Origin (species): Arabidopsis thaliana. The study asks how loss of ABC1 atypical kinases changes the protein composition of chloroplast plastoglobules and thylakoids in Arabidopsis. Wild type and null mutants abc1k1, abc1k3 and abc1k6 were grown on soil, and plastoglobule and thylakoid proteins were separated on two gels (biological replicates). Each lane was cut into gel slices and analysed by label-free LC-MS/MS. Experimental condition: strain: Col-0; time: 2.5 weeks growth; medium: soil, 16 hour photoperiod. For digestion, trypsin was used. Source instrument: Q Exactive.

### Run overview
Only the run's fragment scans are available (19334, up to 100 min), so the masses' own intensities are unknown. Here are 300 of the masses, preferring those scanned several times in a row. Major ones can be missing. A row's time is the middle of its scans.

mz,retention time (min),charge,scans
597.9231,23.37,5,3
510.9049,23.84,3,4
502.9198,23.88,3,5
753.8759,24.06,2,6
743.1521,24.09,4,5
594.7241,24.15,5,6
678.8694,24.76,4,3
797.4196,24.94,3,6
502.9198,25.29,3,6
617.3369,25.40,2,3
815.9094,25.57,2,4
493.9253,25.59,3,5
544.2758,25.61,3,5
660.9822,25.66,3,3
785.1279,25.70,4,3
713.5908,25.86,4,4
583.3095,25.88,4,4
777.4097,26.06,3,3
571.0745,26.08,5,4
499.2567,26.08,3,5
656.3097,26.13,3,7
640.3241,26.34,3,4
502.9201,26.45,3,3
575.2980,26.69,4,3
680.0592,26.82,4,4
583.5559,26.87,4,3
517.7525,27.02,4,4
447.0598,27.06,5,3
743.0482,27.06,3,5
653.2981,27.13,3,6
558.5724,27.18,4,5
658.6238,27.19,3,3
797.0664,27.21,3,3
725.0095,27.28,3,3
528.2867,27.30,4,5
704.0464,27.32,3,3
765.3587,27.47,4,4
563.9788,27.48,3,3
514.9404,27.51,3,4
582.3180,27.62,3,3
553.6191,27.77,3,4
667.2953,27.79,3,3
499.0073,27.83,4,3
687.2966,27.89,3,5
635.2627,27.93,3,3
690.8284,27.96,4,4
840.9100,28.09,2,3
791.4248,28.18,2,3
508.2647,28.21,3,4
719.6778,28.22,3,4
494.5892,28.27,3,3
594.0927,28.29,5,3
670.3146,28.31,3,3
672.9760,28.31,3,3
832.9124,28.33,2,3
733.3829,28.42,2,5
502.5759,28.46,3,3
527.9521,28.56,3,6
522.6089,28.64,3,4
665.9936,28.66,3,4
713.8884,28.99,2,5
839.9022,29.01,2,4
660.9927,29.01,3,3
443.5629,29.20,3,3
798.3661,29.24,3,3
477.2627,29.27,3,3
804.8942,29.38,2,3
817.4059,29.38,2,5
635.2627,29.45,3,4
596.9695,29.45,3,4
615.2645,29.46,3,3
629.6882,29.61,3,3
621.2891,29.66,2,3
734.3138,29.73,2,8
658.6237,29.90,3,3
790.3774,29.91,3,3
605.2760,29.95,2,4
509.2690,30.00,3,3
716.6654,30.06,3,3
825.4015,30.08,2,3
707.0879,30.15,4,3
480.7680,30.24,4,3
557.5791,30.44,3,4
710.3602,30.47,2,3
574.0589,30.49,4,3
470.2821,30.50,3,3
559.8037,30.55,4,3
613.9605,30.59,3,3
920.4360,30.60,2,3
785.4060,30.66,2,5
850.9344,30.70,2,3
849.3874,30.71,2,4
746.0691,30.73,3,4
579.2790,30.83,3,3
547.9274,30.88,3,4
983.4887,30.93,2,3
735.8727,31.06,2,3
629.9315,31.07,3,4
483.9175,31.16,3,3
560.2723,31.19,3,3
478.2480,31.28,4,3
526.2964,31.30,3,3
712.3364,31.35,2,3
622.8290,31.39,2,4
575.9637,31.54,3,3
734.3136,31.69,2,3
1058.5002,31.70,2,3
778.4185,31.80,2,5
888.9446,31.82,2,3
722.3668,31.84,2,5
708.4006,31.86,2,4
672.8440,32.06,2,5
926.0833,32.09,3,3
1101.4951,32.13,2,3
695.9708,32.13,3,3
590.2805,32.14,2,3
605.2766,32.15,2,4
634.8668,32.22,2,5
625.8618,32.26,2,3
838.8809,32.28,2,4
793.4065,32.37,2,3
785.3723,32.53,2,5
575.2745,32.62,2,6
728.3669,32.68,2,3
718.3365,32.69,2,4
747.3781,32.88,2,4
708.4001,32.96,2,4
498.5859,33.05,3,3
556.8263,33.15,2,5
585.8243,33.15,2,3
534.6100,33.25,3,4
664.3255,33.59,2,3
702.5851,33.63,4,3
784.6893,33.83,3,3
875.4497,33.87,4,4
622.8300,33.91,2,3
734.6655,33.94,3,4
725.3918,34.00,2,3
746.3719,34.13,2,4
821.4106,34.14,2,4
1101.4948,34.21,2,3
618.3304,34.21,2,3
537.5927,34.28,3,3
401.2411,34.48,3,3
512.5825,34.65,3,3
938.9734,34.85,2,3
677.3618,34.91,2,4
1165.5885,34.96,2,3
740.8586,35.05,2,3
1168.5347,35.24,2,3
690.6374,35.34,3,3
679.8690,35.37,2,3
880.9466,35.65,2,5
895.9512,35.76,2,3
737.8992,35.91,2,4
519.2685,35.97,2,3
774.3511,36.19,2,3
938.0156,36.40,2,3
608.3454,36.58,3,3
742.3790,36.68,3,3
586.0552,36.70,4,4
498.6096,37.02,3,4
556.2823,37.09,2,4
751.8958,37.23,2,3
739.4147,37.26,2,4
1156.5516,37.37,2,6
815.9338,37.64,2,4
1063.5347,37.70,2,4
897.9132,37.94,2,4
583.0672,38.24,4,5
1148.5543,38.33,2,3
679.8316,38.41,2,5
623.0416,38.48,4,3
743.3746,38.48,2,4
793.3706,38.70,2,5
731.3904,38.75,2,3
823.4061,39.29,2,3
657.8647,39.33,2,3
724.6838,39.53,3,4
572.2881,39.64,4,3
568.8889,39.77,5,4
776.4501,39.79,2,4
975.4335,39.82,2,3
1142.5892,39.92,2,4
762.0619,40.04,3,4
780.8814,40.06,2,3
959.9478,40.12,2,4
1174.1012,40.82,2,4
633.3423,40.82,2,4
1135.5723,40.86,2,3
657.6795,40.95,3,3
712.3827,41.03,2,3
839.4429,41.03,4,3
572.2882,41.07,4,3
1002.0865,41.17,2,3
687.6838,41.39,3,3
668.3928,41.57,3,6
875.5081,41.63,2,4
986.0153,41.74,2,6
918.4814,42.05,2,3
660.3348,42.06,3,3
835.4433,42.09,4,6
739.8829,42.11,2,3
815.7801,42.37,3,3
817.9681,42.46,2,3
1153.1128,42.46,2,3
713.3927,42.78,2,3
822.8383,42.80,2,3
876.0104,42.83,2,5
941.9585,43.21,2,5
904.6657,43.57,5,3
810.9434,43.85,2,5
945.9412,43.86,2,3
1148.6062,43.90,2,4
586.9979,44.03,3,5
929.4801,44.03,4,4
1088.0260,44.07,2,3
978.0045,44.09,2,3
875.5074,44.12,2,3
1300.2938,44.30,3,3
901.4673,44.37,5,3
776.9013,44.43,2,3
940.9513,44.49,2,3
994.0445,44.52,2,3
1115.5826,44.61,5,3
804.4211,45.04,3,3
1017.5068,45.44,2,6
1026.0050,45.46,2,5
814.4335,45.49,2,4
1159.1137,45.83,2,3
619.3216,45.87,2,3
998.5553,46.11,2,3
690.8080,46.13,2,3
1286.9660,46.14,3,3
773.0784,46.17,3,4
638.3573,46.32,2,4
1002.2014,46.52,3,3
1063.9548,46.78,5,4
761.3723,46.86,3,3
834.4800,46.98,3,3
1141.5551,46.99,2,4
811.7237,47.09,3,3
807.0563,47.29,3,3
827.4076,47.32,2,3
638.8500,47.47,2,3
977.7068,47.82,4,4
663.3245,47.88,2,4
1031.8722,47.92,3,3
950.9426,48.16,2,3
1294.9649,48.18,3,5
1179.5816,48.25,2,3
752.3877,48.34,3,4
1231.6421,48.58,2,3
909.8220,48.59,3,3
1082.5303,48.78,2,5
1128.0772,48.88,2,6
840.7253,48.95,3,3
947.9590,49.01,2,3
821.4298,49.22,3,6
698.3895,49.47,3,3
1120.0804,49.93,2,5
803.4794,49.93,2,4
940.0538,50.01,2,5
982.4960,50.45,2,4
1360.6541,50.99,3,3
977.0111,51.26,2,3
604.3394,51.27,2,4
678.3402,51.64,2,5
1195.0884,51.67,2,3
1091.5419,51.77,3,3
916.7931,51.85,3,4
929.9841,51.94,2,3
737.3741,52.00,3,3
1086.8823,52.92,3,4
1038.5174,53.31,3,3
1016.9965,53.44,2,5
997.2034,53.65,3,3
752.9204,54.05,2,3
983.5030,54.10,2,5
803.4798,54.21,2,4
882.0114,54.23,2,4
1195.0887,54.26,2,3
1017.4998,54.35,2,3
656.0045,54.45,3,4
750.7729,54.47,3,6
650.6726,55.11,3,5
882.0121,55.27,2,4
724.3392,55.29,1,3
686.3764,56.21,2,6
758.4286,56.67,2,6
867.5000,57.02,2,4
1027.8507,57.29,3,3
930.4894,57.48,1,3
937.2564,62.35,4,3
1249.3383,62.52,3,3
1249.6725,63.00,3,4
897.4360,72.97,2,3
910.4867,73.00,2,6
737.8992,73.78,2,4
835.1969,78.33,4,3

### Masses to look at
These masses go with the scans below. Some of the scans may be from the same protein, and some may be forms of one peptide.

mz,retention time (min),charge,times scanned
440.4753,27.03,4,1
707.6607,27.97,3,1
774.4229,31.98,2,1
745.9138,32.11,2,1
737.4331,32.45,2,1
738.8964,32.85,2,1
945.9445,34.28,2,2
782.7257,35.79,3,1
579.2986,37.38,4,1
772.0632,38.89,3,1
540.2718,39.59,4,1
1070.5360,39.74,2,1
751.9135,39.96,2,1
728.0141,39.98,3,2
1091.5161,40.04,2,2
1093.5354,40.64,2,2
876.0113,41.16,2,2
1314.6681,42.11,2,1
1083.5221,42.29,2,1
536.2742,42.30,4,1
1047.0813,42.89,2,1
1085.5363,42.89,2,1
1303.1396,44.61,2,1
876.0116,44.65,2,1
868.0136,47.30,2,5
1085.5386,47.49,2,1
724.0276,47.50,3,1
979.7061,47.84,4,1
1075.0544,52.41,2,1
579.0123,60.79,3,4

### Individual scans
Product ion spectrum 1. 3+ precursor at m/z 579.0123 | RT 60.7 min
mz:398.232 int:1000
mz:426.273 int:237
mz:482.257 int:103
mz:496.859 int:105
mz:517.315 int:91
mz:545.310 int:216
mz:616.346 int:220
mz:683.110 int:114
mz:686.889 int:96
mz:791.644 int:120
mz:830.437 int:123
What each peak is:
| m/z | ion |
|---|---|
| 398.232 | y4 |
| 545.310 | y5 +F |
| 616.346 | y6 +A |
| 830.437 | y8 +DV |
| 426.273 | b4 |
Hits:
* IAQIIGPVLDVAFPPGK 0.90

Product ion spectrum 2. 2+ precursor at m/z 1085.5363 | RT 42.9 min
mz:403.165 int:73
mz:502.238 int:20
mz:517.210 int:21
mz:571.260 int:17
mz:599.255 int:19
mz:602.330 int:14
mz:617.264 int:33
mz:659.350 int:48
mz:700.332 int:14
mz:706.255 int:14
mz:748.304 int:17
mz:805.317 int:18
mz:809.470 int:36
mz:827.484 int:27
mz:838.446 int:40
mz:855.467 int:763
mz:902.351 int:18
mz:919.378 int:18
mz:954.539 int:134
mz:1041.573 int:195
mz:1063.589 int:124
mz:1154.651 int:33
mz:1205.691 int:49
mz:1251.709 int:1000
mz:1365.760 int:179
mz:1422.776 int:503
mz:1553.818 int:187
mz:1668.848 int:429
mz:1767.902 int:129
What each peak is:
| m/z | ion |
|---|---|
| 602.330 | y6 |
| 659.350 | y7 +G |
| 855.467 | y9 +PV |
| 954.539 | y10 +V |
| 1041.573 | y11 +S |
| 1154.651 | y12 +L |
| 1251.709 | y13 +P |
| 1365.760 | y14 +N |
| 1422.776 | y15 +G |
| 1553.818 | y16 +M |
| 1668.848 | y17 +D |
| 1767.902 | y18 +V |
| 403.165 | b4 |
| 502.238 | b5 +V |
| 617.264 | b6 +D |
| 748.304 | b7 +M |
| 805.317 | b8 +G |
| 919.378 | b9 +N |
| 838.446 | y9-NH3 |
| 599.255 | b6-H2O |
| 902.351 | b9-NH3 |
Hits:
* GMDVVDMGNPLSVPVGGAT[+27.9949]LGR 0.80

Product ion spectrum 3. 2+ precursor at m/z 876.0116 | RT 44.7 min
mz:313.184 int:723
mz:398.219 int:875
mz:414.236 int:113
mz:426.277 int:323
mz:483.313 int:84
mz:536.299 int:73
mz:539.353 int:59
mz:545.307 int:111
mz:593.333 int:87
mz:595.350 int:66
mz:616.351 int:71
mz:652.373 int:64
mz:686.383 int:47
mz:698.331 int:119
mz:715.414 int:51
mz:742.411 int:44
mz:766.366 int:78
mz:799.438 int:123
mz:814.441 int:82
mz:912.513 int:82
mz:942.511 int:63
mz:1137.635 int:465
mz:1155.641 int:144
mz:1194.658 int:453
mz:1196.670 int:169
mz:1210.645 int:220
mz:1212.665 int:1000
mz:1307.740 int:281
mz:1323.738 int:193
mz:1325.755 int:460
What each peak is:
| m/z | ion |
|---|---|
| 545.307 | y5 |
| 616.351 | y6 +A |
| 715.414 | y7 +V |
| 1155.641 | y11 |
| 1212.665 | y12 +G |
| 1325.755 | y13 +I |
| 313.184 | b3 +IAQ |
| 426.277 | b4 +I |
| 539.353 | b5 +I |
| 1137.635 | y11-H2O |
| 1194.658 | y12-H2O |
| 1307.740 | y13-H2O |
Hits:
* IAQIIGP[+15.9949]VLDVAFPPGK 0.30
* IAQIIGPVLDVAFPP[+15.9949]GK 0.05

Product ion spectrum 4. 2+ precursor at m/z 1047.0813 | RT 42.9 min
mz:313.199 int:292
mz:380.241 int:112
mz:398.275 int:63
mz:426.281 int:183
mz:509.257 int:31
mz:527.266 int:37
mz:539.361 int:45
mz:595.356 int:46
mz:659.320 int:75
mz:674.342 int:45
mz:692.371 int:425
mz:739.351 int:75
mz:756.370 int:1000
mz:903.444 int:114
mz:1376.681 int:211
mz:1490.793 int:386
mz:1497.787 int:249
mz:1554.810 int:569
What each peak is:
| m/z | ion |
|---|---|
| 659.320 | y6 |
| 756.370 | y7 +P |
| 903.444 | y8 +F |
| 1497.787 | y14 |
| 1554.810 | y15 +G |
| 426.281 | b4 |
| 539.361 | b5 +I |
| 739.351 | y7-NH3 |
| 398.275 | a4 |
| 527.266 | internal PP[+15.9949]GKM |
Hits:
* IAQIIGPVLDVAFPP[+15.9949]GKMPN 0.50
* IAQIIGPVLDVAFPPGKM[+15.9949]PN 0.35

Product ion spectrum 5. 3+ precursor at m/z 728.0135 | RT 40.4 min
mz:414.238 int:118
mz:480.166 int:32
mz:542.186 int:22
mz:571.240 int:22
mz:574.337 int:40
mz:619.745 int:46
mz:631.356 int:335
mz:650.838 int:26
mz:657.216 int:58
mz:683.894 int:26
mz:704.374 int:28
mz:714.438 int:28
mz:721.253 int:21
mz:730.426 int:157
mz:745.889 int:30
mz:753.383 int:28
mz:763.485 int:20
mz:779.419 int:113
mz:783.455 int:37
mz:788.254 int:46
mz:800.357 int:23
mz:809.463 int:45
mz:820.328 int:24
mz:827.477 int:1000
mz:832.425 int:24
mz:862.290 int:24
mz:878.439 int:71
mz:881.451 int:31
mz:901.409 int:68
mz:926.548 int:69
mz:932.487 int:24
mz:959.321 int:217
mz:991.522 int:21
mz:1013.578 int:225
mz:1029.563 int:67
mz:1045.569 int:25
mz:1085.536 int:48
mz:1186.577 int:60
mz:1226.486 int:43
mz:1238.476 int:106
What each peak is:
| m/z | ion |
|---|---|
| 574.337 | y6 |
| 631.356 | y7 +G |
| 730.426 | y8 +V |
| 827.477 | y9 +P |
| 414.238 | y9^2+ |
| 926.548 | y10 +V |
| 1013.578 | y11 +S |
| 542.186 | b5 |
| 657.216 | b6 +D |
| 788.254 | b7 +M |
| 959.321 | b9 +GN |
| 809.463 | y9-H2O |
| 1238.476 | b12-H2O |
Hits:
* GM[+15.9949]DVVDMGNPLSVPVGGATLGR, carrying an aluminium ion in place of three protons (+23.958 Da) at an undetermined site 0.40

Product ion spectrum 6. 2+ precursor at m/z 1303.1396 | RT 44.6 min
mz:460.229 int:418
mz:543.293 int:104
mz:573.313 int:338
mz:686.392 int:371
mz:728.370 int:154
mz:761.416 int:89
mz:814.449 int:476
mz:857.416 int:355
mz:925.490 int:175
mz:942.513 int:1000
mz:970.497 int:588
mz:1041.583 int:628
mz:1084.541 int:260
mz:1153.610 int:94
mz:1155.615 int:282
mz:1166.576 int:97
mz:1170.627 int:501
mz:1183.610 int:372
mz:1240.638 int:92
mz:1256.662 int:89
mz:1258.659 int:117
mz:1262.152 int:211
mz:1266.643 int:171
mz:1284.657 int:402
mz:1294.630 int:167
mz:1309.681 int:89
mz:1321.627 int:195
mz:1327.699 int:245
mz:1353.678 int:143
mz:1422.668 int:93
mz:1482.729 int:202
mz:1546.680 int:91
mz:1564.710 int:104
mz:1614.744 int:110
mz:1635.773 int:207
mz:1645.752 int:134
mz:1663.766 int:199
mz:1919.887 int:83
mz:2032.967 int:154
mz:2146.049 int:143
What each peak is:
| m/z | ion |
|---|---|
| 460.229 | y4 |
| 573.313 | y5 +L |
| 686.392 | y6 +L |
| 814.449 | y7 +Q |
| 942.513 | y8 +Q |
| 1041.583 | y9 +V |
| 1170.627 | y10 +E |
| 1321.627 | y11 +C[+47.9847] |
| 1422.668 | y12 +T |
| 1635.773 | y14 +NV |
| 543.293 | b5 |
| 728.370 | b7 +GQ |
| 857.416 | b8 +E |
| 970.497 | b9 +I |
| 1084.541 | b10 +N |
| 1183.610 | b11 +V |
| 1284.657 | b12 +T |
| 1663.766 | b15 +C[+47.9847]EV |
| 1919.887 | b17 +QQ |
| 2032.967 | b18 +L |
| 2146.049 | b19 +L |
| 925.490 | y8-NH3 |
| 1153.610 | y10-NH3 |
| 1166.576 | b11-NH3 |
| 1266.643 | b12-H2O |
| 1546.680 | b14-H2O |
| 1645.752 | b15-H2O |
| 1155.615 | a11 |
| 1256.662 | a12 |
| 1294.630 | prec-NH3^2+ |
Hits:
* GRDTLGQEINVTC[+47.9847]EVQQLLGNNR 0.90

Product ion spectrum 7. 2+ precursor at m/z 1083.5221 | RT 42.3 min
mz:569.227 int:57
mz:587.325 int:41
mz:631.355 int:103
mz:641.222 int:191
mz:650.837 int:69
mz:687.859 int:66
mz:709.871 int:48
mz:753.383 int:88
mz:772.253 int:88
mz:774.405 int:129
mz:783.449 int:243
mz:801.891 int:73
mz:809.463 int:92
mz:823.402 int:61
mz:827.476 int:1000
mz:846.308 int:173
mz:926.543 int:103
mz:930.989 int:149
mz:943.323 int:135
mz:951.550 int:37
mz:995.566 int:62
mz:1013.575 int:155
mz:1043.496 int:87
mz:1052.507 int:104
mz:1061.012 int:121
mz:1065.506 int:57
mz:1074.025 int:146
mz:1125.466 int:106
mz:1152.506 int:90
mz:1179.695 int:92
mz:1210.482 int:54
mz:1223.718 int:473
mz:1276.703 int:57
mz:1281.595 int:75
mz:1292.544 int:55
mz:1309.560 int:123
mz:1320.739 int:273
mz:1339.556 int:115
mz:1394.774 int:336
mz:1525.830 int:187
What each peak is:
| m/z | ion |
|---|---|
| 631.355 | y7 |
| 827.476 | y9 +PV |
| 926.543 | y10 +V |
| 1013.575 | y11 +S |
| 1223.718 | y13 +PL |
| 1394.774 | y15 +GN |
| 1525.830 | y16 +M |
| 641.222 | b6 |
| 772.253 | b7 +M |
| 943.323 | b9 +GN |
| 1339.556 | b13 |
| 809.463 | y9-H2O |
| 995.566 | y11-H2O |
| 1320.739 | y14-NH3 |
Hits:
* GMDVVDMGNPLSVPVGGATLGR, carrying an aluminium ion in place of three protons (+23.958 Da) at an undetermined site 0.40

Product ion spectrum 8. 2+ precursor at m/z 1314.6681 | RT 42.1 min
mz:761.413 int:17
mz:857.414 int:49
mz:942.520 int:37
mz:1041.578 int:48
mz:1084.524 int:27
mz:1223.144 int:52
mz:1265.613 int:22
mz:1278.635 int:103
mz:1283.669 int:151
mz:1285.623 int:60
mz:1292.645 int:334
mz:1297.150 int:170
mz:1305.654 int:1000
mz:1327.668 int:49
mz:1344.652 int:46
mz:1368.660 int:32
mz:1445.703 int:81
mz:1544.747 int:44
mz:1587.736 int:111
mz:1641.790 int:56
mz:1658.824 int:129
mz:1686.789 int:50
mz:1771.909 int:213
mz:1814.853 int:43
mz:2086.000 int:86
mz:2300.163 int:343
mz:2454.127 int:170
What each peak is:
| m/z | ion |
|---|---|
| 942.520 | y8 |
| 1041.578 | y9 +V |
| 1344.652 | y11 +C[+57.0215]E[+14.0157] |
| 1445.703 | y12 +T |
| 1658.824 | y14 +NV |
| 1771.909 | y15 +I |
| 2086.000 | y18 +GQE |
| 2300.163 | y20 +TL |
| 857.414 | b8 |
| 1084.524 | b10 +IN |
| 1587.736 | b14 |
| 1686.789 | b15 +V |
| 1814.853 | b16 +Q |
| 1327.668 | y11-NH3 |
| 1641.790 | y14-NH3 |
| 1305.654 | prec-H2O^2+ |
Hits:
* GRDTLGQEINVTC[+57.0215]E[+14.0157]VQQLLGNNR 0.40

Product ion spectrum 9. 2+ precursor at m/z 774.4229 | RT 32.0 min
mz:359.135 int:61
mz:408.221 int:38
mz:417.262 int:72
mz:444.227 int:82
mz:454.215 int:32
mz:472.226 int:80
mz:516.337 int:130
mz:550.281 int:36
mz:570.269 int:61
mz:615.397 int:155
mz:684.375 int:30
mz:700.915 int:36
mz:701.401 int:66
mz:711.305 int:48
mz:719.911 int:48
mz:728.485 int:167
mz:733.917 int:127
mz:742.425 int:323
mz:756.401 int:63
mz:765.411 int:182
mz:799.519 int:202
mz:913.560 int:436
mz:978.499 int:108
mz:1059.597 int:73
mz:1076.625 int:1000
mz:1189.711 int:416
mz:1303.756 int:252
What each peak is:
| m/z | ion |
|---|---|
| 417.262 | y3 +K[+57.0215]GR |
| 615.397 | y5 +VV |
| 728.485 | y6 +L |
| 799.519 | y7 +A |
| 913.560 | y8 +N |
| 1076.625 | y9 +Y |
| 1189.711 | y10 +I |
| 1303.756 | y11 +N |
| 700.915 | y12^2+ +P |
| 359.135 | b3 +M[+15.9949]PN |
| 472.226 | b4 +I |
| 1059.597 | y9-NH3 |
| 454.215 | b4-H2O |
| 444.227 | a4 |
| 742.425 | prec-CH4SO^2+ |
| 765.411 | prec-H2O^2+ |
Hits:
* M[+15.9949]PNIYNALVVK[+57.0215]GR 0.70

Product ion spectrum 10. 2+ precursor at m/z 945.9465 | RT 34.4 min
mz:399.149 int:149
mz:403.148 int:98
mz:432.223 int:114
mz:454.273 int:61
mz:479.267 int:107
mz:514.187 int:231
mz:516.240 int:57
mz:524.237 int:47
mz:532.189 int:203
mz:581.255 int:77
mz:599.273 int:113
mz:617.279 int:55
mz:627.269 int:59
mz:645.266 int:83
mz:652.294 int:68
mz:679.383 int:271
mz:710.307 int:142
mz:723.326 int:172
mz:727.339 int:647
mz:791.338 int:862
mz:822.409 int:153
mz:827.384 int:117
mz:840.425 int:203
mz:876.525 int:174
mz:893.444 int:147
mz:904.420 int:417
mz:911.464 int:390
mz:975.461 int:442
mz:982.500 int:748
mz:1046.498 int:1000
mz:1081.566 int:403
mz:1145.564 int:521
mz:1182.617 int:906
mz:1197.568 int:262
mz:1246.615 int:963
What each peak is:
| m/z | ion |
|---|---|
| 432.223 | y3 +EQR |
| 791.338 | y6 +PM[+15.9949]D |
| 904.420 | y7 +L |
| 975.461 | y8 +A |
| 1046.498 | y9 +A |
| 1145.564 | y10 +V |
| 1246.615 | y11 +T |
| 532.189 | b5 |
| 645.266 | b6 +I |
| 727.339 | y6-CH4SO |
| 840.425 | y7-CH4SO |
| 911.464 | y8-CH4SO |
| 982.500 | y9-CH4SO |
| 1081.566 | y10-CH4SO |
| 1182.617 | y11-CH4SO |
| 399.149 | b4-H2O |
| 514.187 | b5-H2O |
| 627.269 | b6-H2O |
| 827.384 | b8-H2O |
| 617.279 | a6 |
| 403.148 | internal TDAD |
Hits:
* ETDADITVAALPM[+15.9949]DEQR 0.99

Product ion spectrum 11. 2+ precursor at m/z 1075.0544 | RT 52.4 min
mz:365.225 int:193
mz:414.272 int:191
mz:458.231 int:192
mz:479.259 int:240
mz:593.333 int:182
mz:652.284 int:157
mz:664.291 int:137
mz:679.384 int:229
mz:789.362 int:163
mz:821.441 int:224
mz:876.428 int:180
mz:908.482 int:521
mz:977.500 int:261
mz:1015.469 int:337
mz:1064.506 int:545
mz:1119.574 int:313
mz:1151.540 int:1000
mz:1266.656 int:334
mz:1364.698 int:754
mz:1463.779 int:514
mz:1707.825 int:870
What each peak is:
| m/z | ion |
|---|---|
| 365.225 | y3 +AFK |
| 593.333 | y5 +DI |
| 821.441 | y7 +DL |
| 908.482 | y8 +S |
| 1364.698 | y12 |
| 1463.779 | y13 +V |
| 1707.825 | y15 +ED |
| 1015.469 | b10 |
Hits:
* ISAGIEDVDDLISDLDIAFK 0.90

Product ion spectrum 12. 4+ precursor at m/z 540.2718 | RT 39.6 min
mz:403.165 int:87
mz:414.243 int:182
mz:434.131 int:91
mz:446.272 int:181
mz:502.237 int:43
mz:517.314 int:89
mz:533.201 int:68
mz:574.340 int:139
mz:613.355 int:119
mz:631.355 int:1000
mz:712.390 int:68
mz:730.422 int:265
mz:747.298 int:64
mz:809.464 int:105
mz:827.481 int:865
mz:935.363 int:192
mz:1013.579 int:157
What each peak is:
| m/z | ion |
|---|---|
| 446.272 | y4 |
| 517.314 | y5 +A |
| 574.340 | y6 +G |
| 631.355 | y7 +G |
| 730.422 | y8 +V |
| 827.481 | y9 +P |
| 414.243 | y9^2+ |
| 1013.579 | y11 +SV |
| 403.165 | b4 |
| 502.237 | b5 +V |
| 935.363 | b9 |
| 613.355 | y7-H2O |
| 809.464 | y9-H2O |
Hits:
* GMDVVDM[+15.9949]GNPLSVPVGGATLGR 0.85

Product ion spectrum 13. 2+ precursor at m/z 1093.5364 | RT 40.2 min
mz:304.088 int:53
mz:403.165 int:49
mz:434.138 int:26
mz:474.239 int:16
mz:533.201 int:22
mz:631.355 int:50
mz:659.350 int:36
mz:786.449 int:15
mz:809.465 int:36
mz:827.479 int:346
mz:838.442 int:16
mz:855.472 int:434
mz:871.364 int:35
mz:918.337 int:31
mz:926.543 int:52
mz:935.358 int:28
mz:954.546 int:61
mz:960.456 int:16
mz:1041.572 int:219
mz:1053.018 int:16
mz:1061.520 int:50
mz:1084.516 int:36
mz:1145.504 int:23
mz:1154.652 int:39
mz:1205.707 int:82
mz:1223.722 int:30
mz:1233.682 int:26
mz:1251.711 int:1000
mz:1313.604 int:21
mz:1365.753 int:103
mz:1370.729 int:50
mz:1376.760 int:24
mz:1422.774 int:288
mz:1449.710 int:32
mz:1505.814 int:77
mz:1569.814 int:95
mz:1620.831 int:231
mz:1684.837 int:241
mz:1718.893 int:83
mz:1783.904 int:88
Relative to scan 12, the neutral mass is about 28.00 Da heavier. The peaks in common include that scan's b4 and b9. Shifted by that mass: that scan's y7 to 659.350, y9 to 855.472, y11 to 1041.572.
What each peak is:
| m/z | ion |
|---|---|
| 659.350 | y7 |
| 855.472 | y9 +PV |
| 954.546 | y10 +V |
| 1041.572 | y11 +S |
| 1154.652 | y12 +L |
| 1251.711 | y13 +P |
| 1365.753 | y14 +N |
| 1422.774 | y15 +G |
| 1569.814 | y16 +M[+15.9949] |
| 1684.837 | y17 +D |
| 1783.904 | y18 +V |
| 403.165 | b4 |
| 935.358 | b9 |
| 1145.504 | b11 +PL |
| 838.442 | y9-NH3 |
| 1505.814 | y16-CH4SO |
| 1620.831 | y17-CH4SO |
| 871.364 | b9-CH4SO |
| 918.337 | b9-NH3 |
| 434.138 | internal DM[+15.9949]GN |
Hits:
* GMDVVDM[+15.9949]GNPLSVPVGGAT[+27.9949]LGR 0.55
* GMDVVDM[+15.9949]GNPLS[+27.9949]VPVGGATLGR 0.10

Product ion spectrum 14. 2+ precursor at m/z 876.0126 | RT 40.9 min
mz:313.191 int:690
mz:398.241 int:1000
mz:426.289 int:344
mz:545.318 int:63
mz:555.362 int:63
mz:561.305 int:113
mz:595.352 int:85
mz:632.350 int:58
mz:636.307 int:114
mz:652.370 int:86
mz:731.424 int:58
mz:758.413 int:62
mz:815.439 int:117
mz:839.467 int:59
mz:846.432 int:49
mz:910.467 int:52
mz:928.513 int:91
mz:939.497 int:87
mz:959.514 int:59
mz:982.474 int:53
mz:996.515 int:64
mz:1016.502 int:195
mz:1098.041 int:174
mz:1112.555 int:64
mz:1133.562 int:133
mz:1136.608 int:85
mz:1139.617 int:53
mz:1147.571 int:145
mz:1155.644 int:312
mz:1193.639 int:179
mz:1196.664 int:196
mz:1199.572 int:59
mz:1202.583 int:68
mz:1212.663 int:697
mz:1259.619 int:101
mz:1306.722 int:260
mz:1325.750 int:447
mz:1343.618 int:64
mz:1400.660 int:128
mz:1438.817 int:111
What each peak is:
| m/z | ion |
|---|---|
| 561.305 | y5 |
| 632.350 | y6 +A |
| 846.432 | y8 +DV |
| 959.514 | y9 +L |
| 1155.644 | y11 +PV |
| 1212.663 | y12 +G |
| 1325.750 | y13 +I |
| 1438.817 | y14 +I |
| 313.191 | b3 +IAQ |
Hits:
* IAQIIGPVLDVAFPP[+15.9949]GK 0.45

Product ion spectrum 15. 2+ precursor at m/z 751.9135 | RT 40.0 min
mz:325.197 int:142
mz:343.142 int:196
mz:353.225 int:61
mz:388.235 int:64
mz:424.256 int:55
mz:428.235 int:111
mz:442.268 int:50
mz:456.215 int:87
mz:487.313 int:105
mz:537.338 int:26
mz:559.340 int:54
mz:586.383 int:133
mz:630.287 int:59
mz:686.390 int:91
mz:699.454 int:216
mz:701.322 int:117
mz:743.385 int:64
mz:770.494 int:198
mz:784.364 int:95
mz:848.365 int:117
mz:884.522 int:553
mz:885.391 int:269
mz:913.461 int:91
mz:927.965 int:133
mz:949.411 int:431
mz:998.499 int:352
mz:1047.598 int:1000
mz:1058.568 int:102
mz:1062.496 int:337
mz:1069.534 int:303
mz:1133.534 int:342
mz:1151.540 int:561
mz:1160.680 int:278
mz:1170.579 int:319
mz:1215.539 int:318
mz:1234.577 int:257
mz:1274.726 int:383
What each peak is:
| m/z | ion |
|---|---|
| 388.235 | y3 +K[+27.9949]GR |
| 699.454 | y6 +LVV |
| 770.494 | y7 +A |
| 884.522 | y8 +N |
| 1047.598 | y9 +Y |
| 1160.680 | y10 +I |
| 1274.726 | y11 +N |
| 686.390 | y12^2+ +P |
| 343.142 | b3 +MPN |
| 998.499 | b9-H2O |
| 743.385 | prec-NH3^2+ |
Hits:
* MPNIYNALVVK[+27.9949]GR 0.85

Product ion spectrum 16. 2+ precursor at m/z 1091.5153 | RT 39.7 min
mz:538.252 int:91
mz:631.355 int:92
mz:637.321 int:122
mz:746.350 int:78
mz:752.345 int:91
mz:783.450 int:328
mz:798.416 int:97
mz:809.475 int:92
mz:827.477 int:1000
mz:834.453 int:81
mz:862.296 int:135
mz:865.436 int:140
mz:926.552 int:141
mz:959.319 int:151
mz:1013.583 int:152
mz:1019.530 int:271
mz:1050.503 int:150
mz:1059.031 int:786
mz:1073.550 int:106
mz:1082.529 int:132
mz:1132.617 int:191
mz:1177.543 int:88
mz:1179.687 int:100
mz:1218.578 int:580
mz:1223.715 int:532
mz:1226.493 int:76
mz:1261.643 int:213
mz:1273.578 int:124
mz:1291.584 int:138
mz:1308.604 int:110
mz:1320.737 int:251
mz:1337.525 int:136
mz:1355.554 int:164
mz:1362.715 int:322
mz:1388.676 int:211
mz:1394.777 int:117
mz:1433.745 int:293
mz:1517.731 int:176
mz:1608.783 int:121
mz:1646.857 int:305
What each peak is:
| m/z | ion |
|---|---|
| 631.355 | y7 |
| 827.477 | y9 +PV |
| 926.552 | y10 +V |
| 1013.583 | y11 +S |
| 1223.715 | y13 +PL |
| 1394.777 | y15 +GN |
| 959.319 | b9 |
| 1355.554 | b13 |
| 809.475 | y9-H2O |
| 1320.737 | y14-NH3 |
| 1082.529 | prec-H2O^2+ |
Hits:
* GMDVVDM[+15.9949]GNPLSVPVGGATLGR with an aluminium ion in place of three protons (+23.958 Da); the site is not settled 0.30
* GM[+15.9949]DVVDMGNPLSVPVGGATLGR, carrying an aluminium ion in place of three protons (+23.958 Da) at an undetermined site 0.10

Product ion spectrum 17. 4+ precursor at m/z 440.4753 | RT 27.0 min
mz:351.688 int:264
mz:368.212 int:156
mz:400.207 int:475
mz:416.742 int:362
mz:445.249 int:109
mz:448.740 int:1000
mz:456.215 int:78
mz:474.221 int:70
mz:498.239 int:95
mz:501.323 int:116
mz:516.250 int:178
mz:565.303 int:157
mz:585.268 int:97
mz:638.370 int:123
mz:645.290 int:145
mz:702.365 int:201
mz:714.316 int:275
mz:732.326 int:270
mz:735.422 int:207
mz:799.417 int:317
What each peak is:
| m/z | ion |
|---|---|
| 565.303 | y5 |
| 702.365 | y6 +H |
| 351.688 | y6^2+ |
| 799.417 | y7 +P |
| 400.207 | y7^2+ |
| 448.740 | y8^2+ +P |
| 638.370 | y6-CH4SO |
| 735.422 | y7-CH4SO |
| 368.212 | y7-CH4SO^2+ |
| 416.742 | y8-CH4SO^2+ |
| 516.250 | b4-H2O |
| 645.290 | b5-H2O |
| 732.326 | b6-H2O |
| 474.221 | internal KEES |
Hits:
* EFKEESIPPHLM[+15.9949]TGK 0.90

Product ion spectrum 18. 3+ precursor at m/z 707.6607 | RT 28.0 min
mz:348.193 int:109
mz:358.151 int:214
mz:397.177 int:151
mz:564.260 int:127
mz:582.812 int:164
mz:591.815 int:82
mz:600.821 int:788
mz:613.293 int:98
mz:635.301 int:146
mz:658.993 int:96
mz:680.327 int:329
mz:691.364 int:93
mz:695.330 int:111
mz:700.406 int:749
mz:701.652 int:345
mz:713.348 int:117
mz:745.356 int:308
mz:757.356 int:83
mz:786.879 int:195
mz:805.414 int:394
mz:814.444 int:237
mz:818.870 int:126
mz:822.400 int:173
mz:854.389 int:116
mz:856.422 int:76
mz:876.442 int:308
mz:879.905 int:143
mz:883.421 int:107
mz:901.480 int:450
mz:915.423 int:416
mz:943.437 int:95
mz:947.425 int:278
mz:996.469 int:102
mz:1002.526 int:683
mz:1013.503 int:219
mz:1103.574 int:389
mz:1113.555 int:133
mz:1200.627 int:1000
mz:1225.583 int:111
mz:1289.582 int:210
What each peak is:
| m/z | ion |
|---|---|
| 348.193 | y4 |
| 564.260 | y6 +SE |
| 635.301 | y7 +A |
| 805.414 | y9 +GL |
| 876.442 | y10 +A |
| 1013.503 | y11 +H |
| 1289.582 | y13 +EM[+15.9949] |
| 745.356 | y15^2+ +TV |
| 818.870 | y16^2+ +M[+15.9949] |
| 854.389 | y17^2+ +A |
| 947.425 | y19^2+ +AD |
| 996.469 | y11-NH3 |
| 1225.583 | y13-CH4SO |
| 915.423 | y19-CH4SO^2+ |
| 397.177 | b4-NH3 |
| 701.652 | prec-H2O^3+ |
Hits:
* QVADAM[+15.9949]TVEM[+15.9949]HAGLASEGGSK 0.99
Apparently also in the isolation window: TNPTTSNPEVSIR [z=2] - y7 814.444, y8 901.480, y9 1002.526, y10 1103.574, y11 1200.627

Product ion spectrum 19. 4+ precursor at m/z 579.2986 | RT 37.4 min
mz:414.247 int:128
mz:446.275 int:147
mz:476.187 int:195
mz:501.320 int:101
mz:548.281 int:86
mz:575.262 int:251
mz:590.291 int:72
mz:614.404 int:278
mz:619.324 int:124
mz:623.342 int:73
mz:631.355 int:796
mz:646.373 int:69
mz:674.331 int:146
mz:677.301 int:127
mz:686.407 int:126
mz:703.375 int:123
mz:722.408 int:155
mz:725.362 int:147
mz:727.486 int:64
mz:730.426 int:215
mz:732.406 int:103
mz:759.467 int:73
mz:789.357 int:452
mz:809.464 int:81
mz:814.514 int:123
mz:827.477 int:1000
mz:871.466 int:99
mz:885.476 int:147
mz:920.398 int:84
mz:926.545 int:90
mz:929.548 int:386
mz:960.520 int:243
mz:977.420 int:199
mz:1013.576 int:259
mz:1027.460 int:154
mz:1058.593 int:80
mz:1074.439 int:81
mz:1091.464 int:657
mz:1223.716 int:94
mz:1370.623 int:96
Against scan 12, this peptide measures about 156.11 Da heavier. The peaks in common include scan 12's y4, y7, y8, y9 and y11. Moved by the same mass: that scan's b9 to 1091.464 (b10 here).
What each peak is:
| m/z | ion |
|---|---|
| 446.275 | y4 |
| 631.355 | y7 +GGA |
| 730.426 | y8 +V |
| 827.477 | y9 +P |
| 926.545 | y10 +V |
| 1013.576 | y11 +S |
| 1223.716 | y13 +PL |
| 575.262 | b5 |
| 674.331 | b6 +V |
| 789.357 | b7 +D |
| 920.398 | b8 +M |
| 977.420 | b9 +G |
| 1091.464 | b10 +N |
| 809.464 | y9-H2O |
| 725.362 | b7-CH4SO |
| 1027.460 | b10-CH4SO |
| 1074.439 | b10-NH3 |
| 1370.623 | b13-H2O |
Hits:
* RGM[+15.9949]DVVDMGNPLSVPVGGATLGR 0.99

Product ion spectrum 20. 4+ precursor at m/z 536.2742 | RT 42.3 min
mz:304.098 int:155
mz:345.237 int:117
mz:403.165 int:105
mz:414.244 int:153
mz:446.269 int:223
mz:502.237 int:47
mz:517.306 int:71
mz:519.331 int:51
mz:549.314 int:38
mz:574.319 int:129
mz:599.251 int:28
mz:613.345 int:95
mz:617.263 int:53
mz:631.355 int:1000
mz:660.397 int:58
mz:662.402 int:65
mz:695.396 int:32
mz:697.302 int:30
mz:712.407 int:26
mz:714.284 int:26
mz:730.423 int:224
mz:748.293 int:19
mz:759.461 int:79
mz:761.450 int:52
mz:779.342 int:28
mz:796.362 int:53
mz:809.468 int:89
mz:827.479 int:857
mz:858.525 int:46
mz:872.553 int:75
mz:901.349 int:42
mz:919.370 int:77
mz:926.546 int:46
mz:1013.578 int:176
Against scan 12, the neutral mass is about 15.99 Da lighter. Shared peaks include scan 12's b5, y4, y5, y7, y8, y9, y9^2+ and y11. Shifted by that mass: scan 12's b9 to 919.370.
What each peak is:
| m/z | ion |
|---|---|
| 446.269 | y4 |
| 517.306 | y5 +A |
| 631.355 | y7 +GG |
| 730.423 | y8 +V |
| 827.479 | y9 +P |
| 414.244 | y9^2+ |
| 926.546 | y10 +V |
| 1013.578 | y11 +S |
| 304.098 | b3 +GMD |
| 403.165 | b4 +V |
| 502.237 | b5 +V |
| 617.263 | b6 +D |
| 919.370 | b9 +MGN |
| 613.345 | y7-H2O |
| 712.407 | y8-H2O |
| 809.468 | y9-H2O |
| 599.251 | b6-H2O |
| 901.349 | b9-H2O |
Hits:
* GMDVVDMGNPLSVPVGGATLGR 0.99

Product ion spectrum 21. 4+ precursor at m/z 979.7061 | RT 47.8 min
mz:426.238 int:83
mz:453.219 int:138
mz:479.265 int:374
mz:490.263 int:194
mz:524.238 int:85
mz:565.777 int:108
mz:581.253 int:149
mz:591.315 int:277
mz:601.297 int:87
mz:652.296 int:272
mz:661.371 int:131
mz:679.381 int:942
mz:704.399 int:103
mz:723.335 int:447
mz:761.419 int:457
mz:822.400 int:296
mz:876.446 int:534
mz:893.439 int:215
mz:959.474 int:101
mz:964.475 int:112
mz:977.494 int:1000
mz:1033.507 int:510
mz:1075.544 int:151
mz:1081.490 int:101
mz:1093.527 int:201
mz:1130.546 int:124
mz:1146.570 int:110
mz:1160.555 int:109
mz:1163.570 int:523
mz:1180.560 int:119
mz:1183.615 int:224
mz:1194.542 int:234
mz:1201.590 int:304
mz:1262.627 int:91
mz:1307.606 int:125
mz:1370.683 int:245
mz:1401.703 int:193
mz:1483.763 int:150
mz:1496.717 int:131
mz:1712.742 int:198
What each peak is: no assignments
Hits: none found

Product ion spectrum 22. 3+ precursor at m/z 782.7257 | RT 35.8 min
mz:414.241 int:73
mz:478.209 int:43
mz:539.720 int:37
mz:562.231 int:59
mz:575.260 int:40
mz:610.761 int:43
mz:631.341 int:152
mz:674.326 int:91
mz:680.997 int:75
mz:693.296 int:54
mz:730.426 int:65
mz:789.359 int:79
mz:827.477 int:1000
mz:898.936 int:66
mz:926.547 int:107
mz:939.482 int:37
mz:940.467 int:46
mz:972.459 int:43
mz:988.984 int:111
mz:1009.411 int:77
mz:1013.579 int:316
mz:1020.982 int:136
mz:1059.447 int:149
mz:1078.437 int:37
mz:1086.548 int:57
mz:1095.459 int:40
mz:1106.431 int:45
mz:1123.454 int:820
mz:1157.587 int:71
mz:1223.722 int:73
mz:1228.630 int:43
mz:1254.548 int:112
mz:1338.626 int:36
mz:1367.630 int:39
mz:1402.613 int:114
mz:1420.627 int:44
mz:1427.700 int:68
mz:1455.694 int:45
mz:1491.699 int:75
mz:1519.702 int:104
Relative to scan 19, the neutral mass is about 31.99 Da heavier. Shared peaks include that scan's b5, b6, b7, y8, y9, y10, y11 and y13. Moved by the same mass: that scan's b9 to 1009.411, b10 to 1123.454.
What each peak is:
| m/z | ion |
|---|---|
| 730.426 | y8 |
| 827.477 | y9 +P |
| 414.241 | y9^2+ |
| 926.547 | y10 +V |
| 1013.579 | y11 +S |
| 1223.722 | y13 +PL |
| 575.260 | b5 |
| 674.326 | b6 +V |
| 789.359 | b7 +D |
| 1009.411 | b9 +M[+31.9898]G |
| 1123.454 | b10 +N |
| 562.231 | b10^2+ |
| 610.761 | b11^2+ +P |
| 1420.627 | b13 +LS |
| 1519.702 | b14 +V |
| 1106.431 | b10-NH3 |
| 1402.613 | b13-H2O |
| 1455.694 | b14-CH4SO |
| 1095.459 | a10 |
| 1491.699 | a14 |
Hits:
* RGM[+15.9949]DVVDM[+31.9898]GNPLSVPVGGATLGR 0.90

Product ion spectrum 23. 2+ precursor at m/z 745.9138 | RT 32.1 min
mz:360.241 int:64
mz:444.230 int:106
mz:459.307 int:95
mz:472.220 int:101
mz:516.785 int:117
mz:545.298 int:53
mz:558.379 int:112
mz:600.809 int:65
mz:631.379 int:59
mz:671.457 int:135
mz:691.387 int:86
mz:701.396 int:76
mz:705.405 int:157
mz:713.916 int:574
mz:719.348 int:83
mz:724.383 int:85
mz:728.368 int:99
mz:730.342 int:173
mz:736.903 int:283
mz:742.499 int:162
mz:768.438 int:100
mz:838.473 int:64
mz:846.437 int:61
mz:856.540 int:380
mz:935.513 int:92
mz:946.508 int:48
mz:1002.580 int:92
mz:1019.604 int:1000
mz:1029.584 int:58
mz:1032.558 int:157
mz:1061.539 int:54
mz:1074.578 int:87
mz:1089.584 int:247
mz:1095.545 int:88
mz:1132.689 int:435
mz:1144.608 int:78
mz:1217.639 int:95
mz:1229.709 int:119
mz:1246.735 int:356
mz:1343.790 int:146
What each peak is:
| m/z | ion |
|---|---|
| 360.241 | y3 +KGR |
| 459.307 | y4 +V |
| 558.379 | y5 +V |
| 671.457 | y6 +L |
| 742.499 | y7 +A |
| 856.540 | y8 +N |
| 1019.604 | y9 +Y |
| 1132.689 | y10 +I |
| 1246.735 | y11 +N |
| 1343.790 | y12 +P |
| 472.220 | b4 |
| 1002.580 | y9-NH3 |
| 1229.709 | y11-NH3 |
| 444.230 | a4 |
| 713.916 | prec-CH4SO^2+ |
| 736.903 | prec-H2O^2+ |
Hits:
* M[+15.9949]PNIYNALVVKGR 0.99

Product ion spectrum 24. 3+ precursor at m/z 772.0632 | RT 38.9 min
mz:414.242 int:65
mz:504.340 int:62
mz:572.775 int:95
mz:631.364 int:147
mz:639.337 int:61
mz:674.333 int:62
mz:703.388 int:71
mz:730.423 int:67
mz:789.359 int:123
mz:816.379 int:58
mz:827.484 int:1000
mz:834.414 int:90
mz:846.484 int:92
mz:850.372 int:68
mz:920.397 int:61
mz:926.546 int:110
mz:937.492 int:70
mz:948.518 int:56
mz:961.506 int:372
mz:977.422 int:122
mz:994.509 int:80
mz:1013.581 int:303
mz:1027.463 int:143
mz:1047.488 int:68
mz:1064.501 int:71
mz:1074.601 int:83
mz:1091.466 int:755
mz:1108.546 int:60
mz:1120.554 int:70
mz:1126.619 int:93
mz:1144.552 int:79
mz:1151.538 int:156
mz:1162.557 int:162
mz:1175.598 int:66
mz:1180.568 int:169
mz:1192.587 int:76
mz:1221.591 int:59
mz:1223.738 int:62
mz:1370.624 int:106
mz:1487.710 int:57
Same neutral mass as scan 19, at another charge, but 2 min later. Recurring here: that scan's b7, b8, b9, b10, y8, y9, y10 and y11.
What each peak is:
| m/z | ion |
|---|---|
| 730.423 | y8 |
| 827.484 | y9 +P |
| 414.242 | y9^2+ |
| 926.546 | y10 +V |
| 1013.581 | y11 +S |
| 674.333 | b6 |
| 789.359 | b7 +D |
| 920.397 | b8 +M |
| 977.422 | b9 +G |
| 1091.466 | b10 +N |
| 1487.710 | b14 |
| 1027.463 | b10-CH4SO |
| 1370.624 | b13-H2O |
Hits:
* RGM[+15.9949]DVVDMGNPLSVPVGGATLGR 0.90

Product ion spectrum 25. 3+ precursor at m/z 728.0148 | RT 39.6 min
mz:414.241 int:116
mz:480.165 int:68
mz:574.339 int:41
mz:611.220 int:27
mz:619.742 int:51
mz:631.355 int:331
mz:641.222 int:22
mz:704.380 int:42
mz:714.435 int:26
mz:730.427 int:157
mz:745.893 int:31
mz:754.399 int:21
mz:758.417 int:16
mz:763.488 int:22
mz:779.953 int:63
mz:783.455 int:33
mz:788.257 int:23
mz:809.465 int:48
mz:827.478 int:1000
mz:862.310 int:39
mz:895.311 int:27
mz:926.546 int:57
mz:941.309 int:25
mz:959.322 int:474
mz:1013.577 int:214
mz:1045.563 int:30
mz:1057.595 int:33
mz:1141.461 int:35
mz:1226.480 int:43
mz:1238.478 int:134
What each peak is:
| m/z | ion |
|---|---|
| 574.339 | y6 |
| 631.355 | y7 +G |
| 730.427 | y8 +V |
| 827.478 | y9 +P |
| 414.241 | y9^2+ |
| 926.546 | y10 +V |
| 1013.577 | y11 +S |
| 641.222 | b6 |
| 788.257 | b7 +M[+15.9949] |
| 959.322 | b9 +GN |
| 809.465 | y9-H2O |
| 941.309 | b9-H2O |
| 1238.478 | b12-H2O |
Hits:
* GMDVVDM[+15.9949]GNPLSVPVGGATLGR + an aluminium ion in place of three protons (+23.958 Da) (site open) 0.40

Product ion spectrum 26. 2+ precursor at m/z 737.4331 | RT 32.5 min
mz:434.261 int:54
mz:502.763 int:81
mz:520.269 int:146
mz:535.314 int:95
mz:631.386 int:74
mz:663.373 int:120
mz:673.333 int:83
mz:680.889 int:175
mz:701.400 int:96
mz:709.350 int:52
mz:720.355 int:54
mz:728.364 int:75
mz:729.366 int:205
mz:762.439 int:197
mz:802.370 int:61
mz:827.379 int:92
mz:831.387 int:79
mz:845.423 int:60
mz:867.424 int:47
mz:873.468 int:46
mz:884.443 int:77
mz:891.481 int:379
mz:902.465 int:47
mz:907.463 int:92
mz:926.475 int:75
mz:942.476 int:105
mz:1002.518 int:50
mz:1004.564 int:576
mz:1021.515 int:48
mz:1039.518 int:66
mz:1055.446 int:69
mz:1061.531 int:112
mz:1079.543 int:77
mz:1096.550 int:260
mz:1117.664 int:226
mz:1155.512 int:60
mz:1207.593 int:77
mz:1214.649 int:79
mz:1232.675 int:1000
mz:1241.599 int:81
What each peak is:
| m/z | ion |
|---|---|
| 434.261 | y4 |
| 535.314 | y5 +T |
| 663.373 | y6 +Q |
| 762.439 | y7 +V |
| 891.481 | y8 +E |
| 1004.564 | y9 +L |
| 1117.664 | y10 +I |
| 1232.675 | y11 +D |
| 680.889 | y12^2+ +K |
| 1214.649 | b11 |
| 873.468 | y8-H2O |
Hits:
* LKDILEVQTSSLK 0.99

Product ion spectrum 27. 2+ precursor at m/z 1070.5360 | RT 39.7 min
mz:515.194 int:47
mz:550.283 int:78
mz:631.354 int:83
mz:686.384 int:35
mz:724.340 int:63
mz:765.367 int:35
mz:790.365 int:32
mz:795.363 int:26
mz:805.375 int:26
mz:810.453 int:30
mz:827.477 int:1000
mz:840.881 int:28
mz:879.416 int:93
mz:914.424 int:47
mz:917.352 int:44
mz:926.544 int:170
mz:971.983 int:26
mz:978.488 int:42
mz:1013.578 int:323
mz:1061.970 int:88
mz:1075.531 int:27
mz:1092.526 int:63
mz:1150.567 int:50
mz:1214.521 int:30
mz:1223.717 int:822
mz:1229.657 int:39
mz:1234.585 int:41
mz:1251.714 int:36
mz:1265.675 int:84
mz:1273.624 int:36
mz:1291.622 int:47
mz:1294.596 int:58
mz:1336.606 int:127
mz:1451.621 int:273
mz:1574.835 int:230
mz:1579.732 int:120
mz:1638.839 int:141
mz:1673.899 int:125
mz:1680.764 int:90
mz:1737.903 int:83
What each peak is:
| m/z | ion |
|---|---|
| 631.354 | y7 |
| 827.477 | y9 +PV |
| 926.544 | y10 +V |
| 1013.578 | y11 +S |
| 1223.717 | y13 +PL |
| 1638.839 | y17 |
| 1737.903 | y18 +V |
| 917.352 | b9 |
| 1214.521 | b12 +PLS |
| 810.453 | y9-NH3 |
| 1574.835 | y17-CH4SO |
| 1673.899 | y18-CH4SO |
Hits:
* GMDVVD[-18.0106]M[+15.9949]GNPLSVPVGGATLGR 0.40

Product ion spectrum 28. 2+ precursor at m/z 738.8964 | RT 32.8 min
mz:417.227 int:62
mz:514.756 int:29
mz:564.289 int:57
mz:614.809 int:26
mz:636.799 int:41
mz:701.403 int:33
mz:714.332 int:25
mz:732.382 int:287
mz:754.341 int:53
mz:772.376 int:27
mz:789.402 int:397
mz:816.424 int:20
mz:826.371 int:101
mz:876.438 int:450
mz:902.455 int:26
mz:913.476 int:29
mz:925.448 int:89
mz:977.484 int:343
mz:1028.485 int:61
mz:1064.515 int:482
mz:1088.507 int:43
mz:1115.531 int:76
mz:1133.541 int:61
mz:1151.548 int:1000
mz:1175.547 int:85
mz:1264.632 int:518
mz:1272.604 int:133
What each peak is:
| m/z | ion |
|---|---|
| 876.438 | y7 |
| 977.484 | y8 +T |
| 1064.515 | y9 +S |
| 1151.548 | y10 +S |
| 1133.541 | y10-H2O |
Hits:
* LLVSSTIHYSNSR 0.90

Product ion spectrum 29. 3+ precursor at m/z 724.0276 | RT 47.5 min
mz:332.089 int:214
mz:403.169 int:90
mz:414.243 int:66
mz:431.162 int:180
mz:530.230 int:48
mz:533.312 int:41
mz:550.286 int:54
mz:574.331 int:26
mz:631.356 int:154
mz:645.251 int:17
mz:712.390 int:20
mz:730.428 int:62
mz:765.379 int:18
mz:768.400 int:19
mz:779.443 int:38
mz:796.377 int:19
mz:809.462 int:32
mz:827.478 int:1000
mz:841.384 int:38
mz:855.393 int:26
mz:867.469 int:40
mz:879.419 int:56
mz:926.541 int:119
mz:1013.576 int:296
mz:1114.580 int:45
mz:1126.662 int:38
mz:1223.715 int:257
Compared with scan 20, this peptide measures about 27.99 Da heavier. The peaks in common include scan 20's y7, y8, y9, y9^2+, y10 and y11. Shifted by that mass: scan 20's b3 to 332.089, b4 to 431.162, b5 to 530.230, b6 to 645.251.
What each peak is:
| m/z | ion |
|---|---|
| 574.331 | y6 |
| 631.356 | y7 +G |
| 730.428 | y8 +V |
| 827.478 | y9 +P |
| 414.243 | y9^2+ |
| 926.541 | y10 +V |
| 1013.576 | y11 +S |
| 1126.662 | y12 +L |
| 1223.715 | y13 +P |
| 332.089 | b3 +[+27.9949]-GMD |
| 431.162 | b4 +V |
| 530.230 | b5 +V |
| 645.251 | b6 +D |
| 809.462 | y9-H2O |
| 403.169 | a4 |
Hits:
* [+27.9949]-GMDVVDMGNPLSVPVGGATLGR 0.85

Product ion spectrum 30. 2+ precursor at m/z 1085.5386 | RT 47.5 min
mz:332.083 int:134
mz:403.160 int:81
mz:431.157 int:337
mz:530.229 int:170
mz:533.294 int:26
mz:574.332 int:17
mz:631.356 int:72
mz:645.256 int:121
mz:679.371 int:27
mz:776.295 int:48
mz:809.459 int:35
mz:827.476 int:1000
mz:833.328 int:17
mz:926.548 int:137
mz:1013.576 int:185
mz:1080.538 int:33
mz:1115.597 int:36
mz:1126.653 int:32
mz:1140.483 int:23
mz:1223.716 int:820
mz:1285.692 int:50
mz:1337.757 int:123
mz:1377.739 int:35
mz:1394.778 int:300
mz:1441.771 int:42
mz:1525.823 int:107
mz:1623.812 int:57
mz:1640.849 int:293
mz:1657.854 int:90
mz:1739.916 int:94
The same neutral mass as scan 29, in a different charge state and at about the same time. The peaks in common include that scan's b6, y6, y7, y9, y10, y11, y12 and y13.
What each peak is:
| m/z | ion |
|---|---|
| 574.332 | y6 |
| 631.356 | y7 +G |
| 827.476 | y9 +PV |
| 926.548 | y10 +V |
| 1013.576 | y11 +S |
| 1126.653 | y12 +L |
| 1223.716 | y13 +P |
| 1337.757 | y14 +N |
| 1394.778 | y15 +G |
| 1525.823 | y16 +M |
| 1640.849 | y17 +D |
| 1739.916 | y18 +V |
| 431.157 | b4 |
| 530.229 | b5 +V |
| 645.256 | b6 +D |
| 776.295 | b7 +M |
| 809.459 | y9-H2O |
| 1623.812 | y17-NH3 |
| 1140.483 | b11-NH3 |
Hits:
* [+27.9949]-GMDVVDMGNPLSVPVGGATLGR 0.85

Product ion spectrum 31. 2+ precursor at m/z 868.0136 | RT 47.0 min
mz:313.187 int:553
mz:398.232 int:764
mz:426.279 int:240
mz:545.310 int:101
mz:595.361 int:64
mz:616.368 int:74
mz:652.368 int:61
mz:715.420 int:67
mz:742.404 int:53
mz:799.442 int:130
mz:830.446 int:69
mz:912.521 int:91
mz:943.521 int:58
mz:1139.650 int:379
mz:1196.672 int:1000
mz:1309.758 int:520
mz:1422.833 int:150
The same neutral mass as scan 1, in a different charge state, but 14 min earlier. The peaks in common include scan 1's b4, y5 and y8.
What each peak is:
| m/z | ion |
|---|---|
| 545.310 | y5 |
| 715.420 | y7 +VA |
| 830.446 | y8 +D |
| 943.521 | y9 +L |
| 1139.650 | y11 +PV |
| 1196.672 | y12 +G |
| 1309.758 | y13 +I |
| 1422.833 | y14 +I |
| 313.187 | b3 +IAQ |
| 426.279 | b4 +I |
Hits:
* IAQIIGPVLDVAFPPGK 0.99

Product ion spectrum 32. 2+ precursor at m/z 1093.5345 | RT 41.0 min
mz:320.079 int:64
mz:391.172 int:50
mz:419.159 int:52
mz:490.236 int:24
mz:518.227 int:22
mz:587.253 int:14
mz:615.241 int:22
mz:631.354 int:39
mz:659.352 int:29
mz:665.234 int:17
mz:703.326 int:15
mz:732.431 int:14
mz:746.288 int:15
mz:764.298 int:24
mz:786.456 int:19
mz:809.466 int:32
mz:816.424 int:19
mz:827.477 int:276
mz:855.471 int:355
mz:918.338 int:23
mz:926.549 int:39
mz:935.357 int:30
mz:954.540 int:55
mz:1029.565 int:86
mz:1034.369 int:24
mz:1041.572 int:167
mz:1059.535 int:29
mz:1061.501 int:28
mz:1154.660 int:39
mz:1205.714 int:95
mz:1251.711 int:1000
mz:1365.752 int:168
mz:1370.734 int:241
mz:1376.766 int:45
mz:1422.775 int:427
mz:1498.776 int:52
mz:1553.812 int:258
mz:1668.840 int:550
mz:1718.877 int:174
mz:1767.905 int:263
What each peak is:
| m/z | ion |
|---|---|
| 659.352 | y7 |
| 855.471 | y9 +PV |
| 954.540 | y10 +V |
| 1041.572 | y11 +S |
| 1154.660 | y12 +L |
| 1251.711 | y13 +P |
| 1365.752 | y14 +N |
| 1422.775 | y15 +G |
| 1553.812 | y16 +M |
| 1668.840 | y17 +D |
| 1767.905 | y18 +V |
| 419.159 | b4 |
| 518.227 | b5 +V |
| 764.298 | b7 +DM |
| 935.357 | b9 +GN |
| 615.241 | b6-H2O |
| 746.288 | b7-H2O |
| 918.338 | b9-NH3 |
| 490.236 | a5 |
Hits:
* GM[+15.9949]DVVDMGNPLSVPVGGAT[+27.9949]LGR 0.40
* GM[+15.9949]DVVDMGNPLS[+27.9949]VPVGGATLGR 0.40

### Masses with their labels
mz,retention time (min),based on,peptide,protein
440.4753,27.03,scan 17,EFKEESIPPHLM[+15.9949]TGK,HXK2
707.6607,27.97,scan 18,QVADAM[+15.9949]TVEM[+15.9949]HAGLASEGGSK,HXK2
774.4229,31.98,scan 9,M[+15.9949]PNIYNALVVK[+57.0215]GR (uncertain),"atpB, if the peptide is right"
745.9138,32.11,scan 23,M[+15.9949]PNIYNALVVKGR,atpB
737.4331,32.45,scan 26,LKDILEVQTSSLK,HXK2
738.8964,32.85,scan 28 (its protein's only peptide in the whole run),LLVSSTIHYSNSR,SKS9 (rests on one peptide)
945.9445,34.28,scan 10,ETDADITVAALPM[+15.9949]DEQR,APS1
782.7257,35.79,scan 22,RGM[+15.9949]DVVDM[+31.9898]GNPLSVPVGGATLGR,atpB
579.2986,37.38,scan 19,RGM[+15.9949]DVVDMGNPLSVPVGGATLGR,atpB
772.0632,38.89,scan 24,RGM[+15.9949]DVVDMGNPLSVPVGGATLGR,atpB
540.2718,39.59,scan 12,GMDVVDM[+15.9949]GNPLSVPVGGATLGR,atpB
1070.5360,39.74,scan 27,GMDVVD[-18.0106]M[+15.9949]GNPLSVPVGGATLGR (only a guess),"atpB, if the peptide is right"
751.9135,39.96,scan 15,MPNIYNALVVK[+27.9949]GR,atpB
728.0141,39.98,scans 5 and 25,GM[+15.9949]DVVDMGNPLSVPVGGATLGR with an aluminium ion in place of three protons (+23.958 Da); the site is not settled (only a guess),"atpB, if the peptide is right"
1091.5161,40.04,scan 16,GMDVVDM[+15.9949]GNPLSVPVGGATLGR + an aluminium ion in place of three protons (+23.958 Da) (site open) (only a guess),"atpB, if the peptide is right"
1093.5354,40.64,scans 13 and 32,GMDVVDM[+15.9949]GNPLSVPVGGAT[+27.9949]LGR (uncertain),"atpB, if the peptide is right"
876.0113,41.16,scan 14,IAQIIGPVLDVAFPP[+15.9949]GK (only a guess),"atpB, if the peptide is right"
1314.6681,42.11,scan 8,GRDTLGQEINVTC[+57.0215]E[+14.0157]VQQLLGNNR (only a guess),"atpB, if the peptide is right"
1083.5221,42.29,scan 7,GMDVVDMGNPLSVPVGGATLGR with an aluminium ion in place of three protons (+23.958 Da); the site is not settled (only a guess),"atpB, if the peptide is right"
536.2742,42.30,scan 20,GMDVVDMGNPLSVPVGGATLGR,atpB
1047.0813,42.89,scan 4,IAQIIGPVLDVAFPP[+15.9949]GKMPN (site uncertain),atpB
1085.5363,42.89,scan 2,GMDVVDMGNPLSVPVGGAT[+27.9949]LGR (uncertain),"atpB, if the peptide is right"
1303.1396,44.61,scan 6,GRDTLGQEINVTC[+47.9847]EVQQLLGNNR,atpB
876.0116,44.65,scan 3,IAQIIGP[+15.9949]VLDVAFPPGK (only a guess),"atpB, if the peptide is right"
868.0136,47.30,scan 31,IAQIIGPVLDVAFPPGK,atpB
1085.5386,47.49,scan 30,[+27.9949]-GMDVVDMGNPLSVPVGGATLGR,atpB
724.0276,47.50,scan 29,[+27.9949]-GMDVVDMGNPLSVPVGGATLGR,atpB
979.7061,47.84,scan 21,unlabelled,-
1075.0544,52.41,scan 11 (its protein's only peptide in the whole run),ISAGIEDVDDLISDLDIAFK,At3g57050 (rests on one peptide)
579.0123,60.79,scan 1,IAQIIGPVLDVAFPPGK,atpB

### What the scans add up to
- Scans 1, 4, 6, 12, 15, 19, 20, 22, 23, 24, 29, 30 and 31: 6 peptides of ATP synthase subunit beta, chloroplastic (atpB, P19366). These scans cover residues 23-73 and 87-109 of its 498 residues. Scans 2, 3, 5, 7, 8, 9, 13, 14, 16, 25, 27 and 32 may belong here too.
- Scans 17, 18 and 26: 3 peptides of Hexokinase-2 (HXK2, P93834). These scans cover residues 57-77, 125-139 and 378-390 of its 502 residues.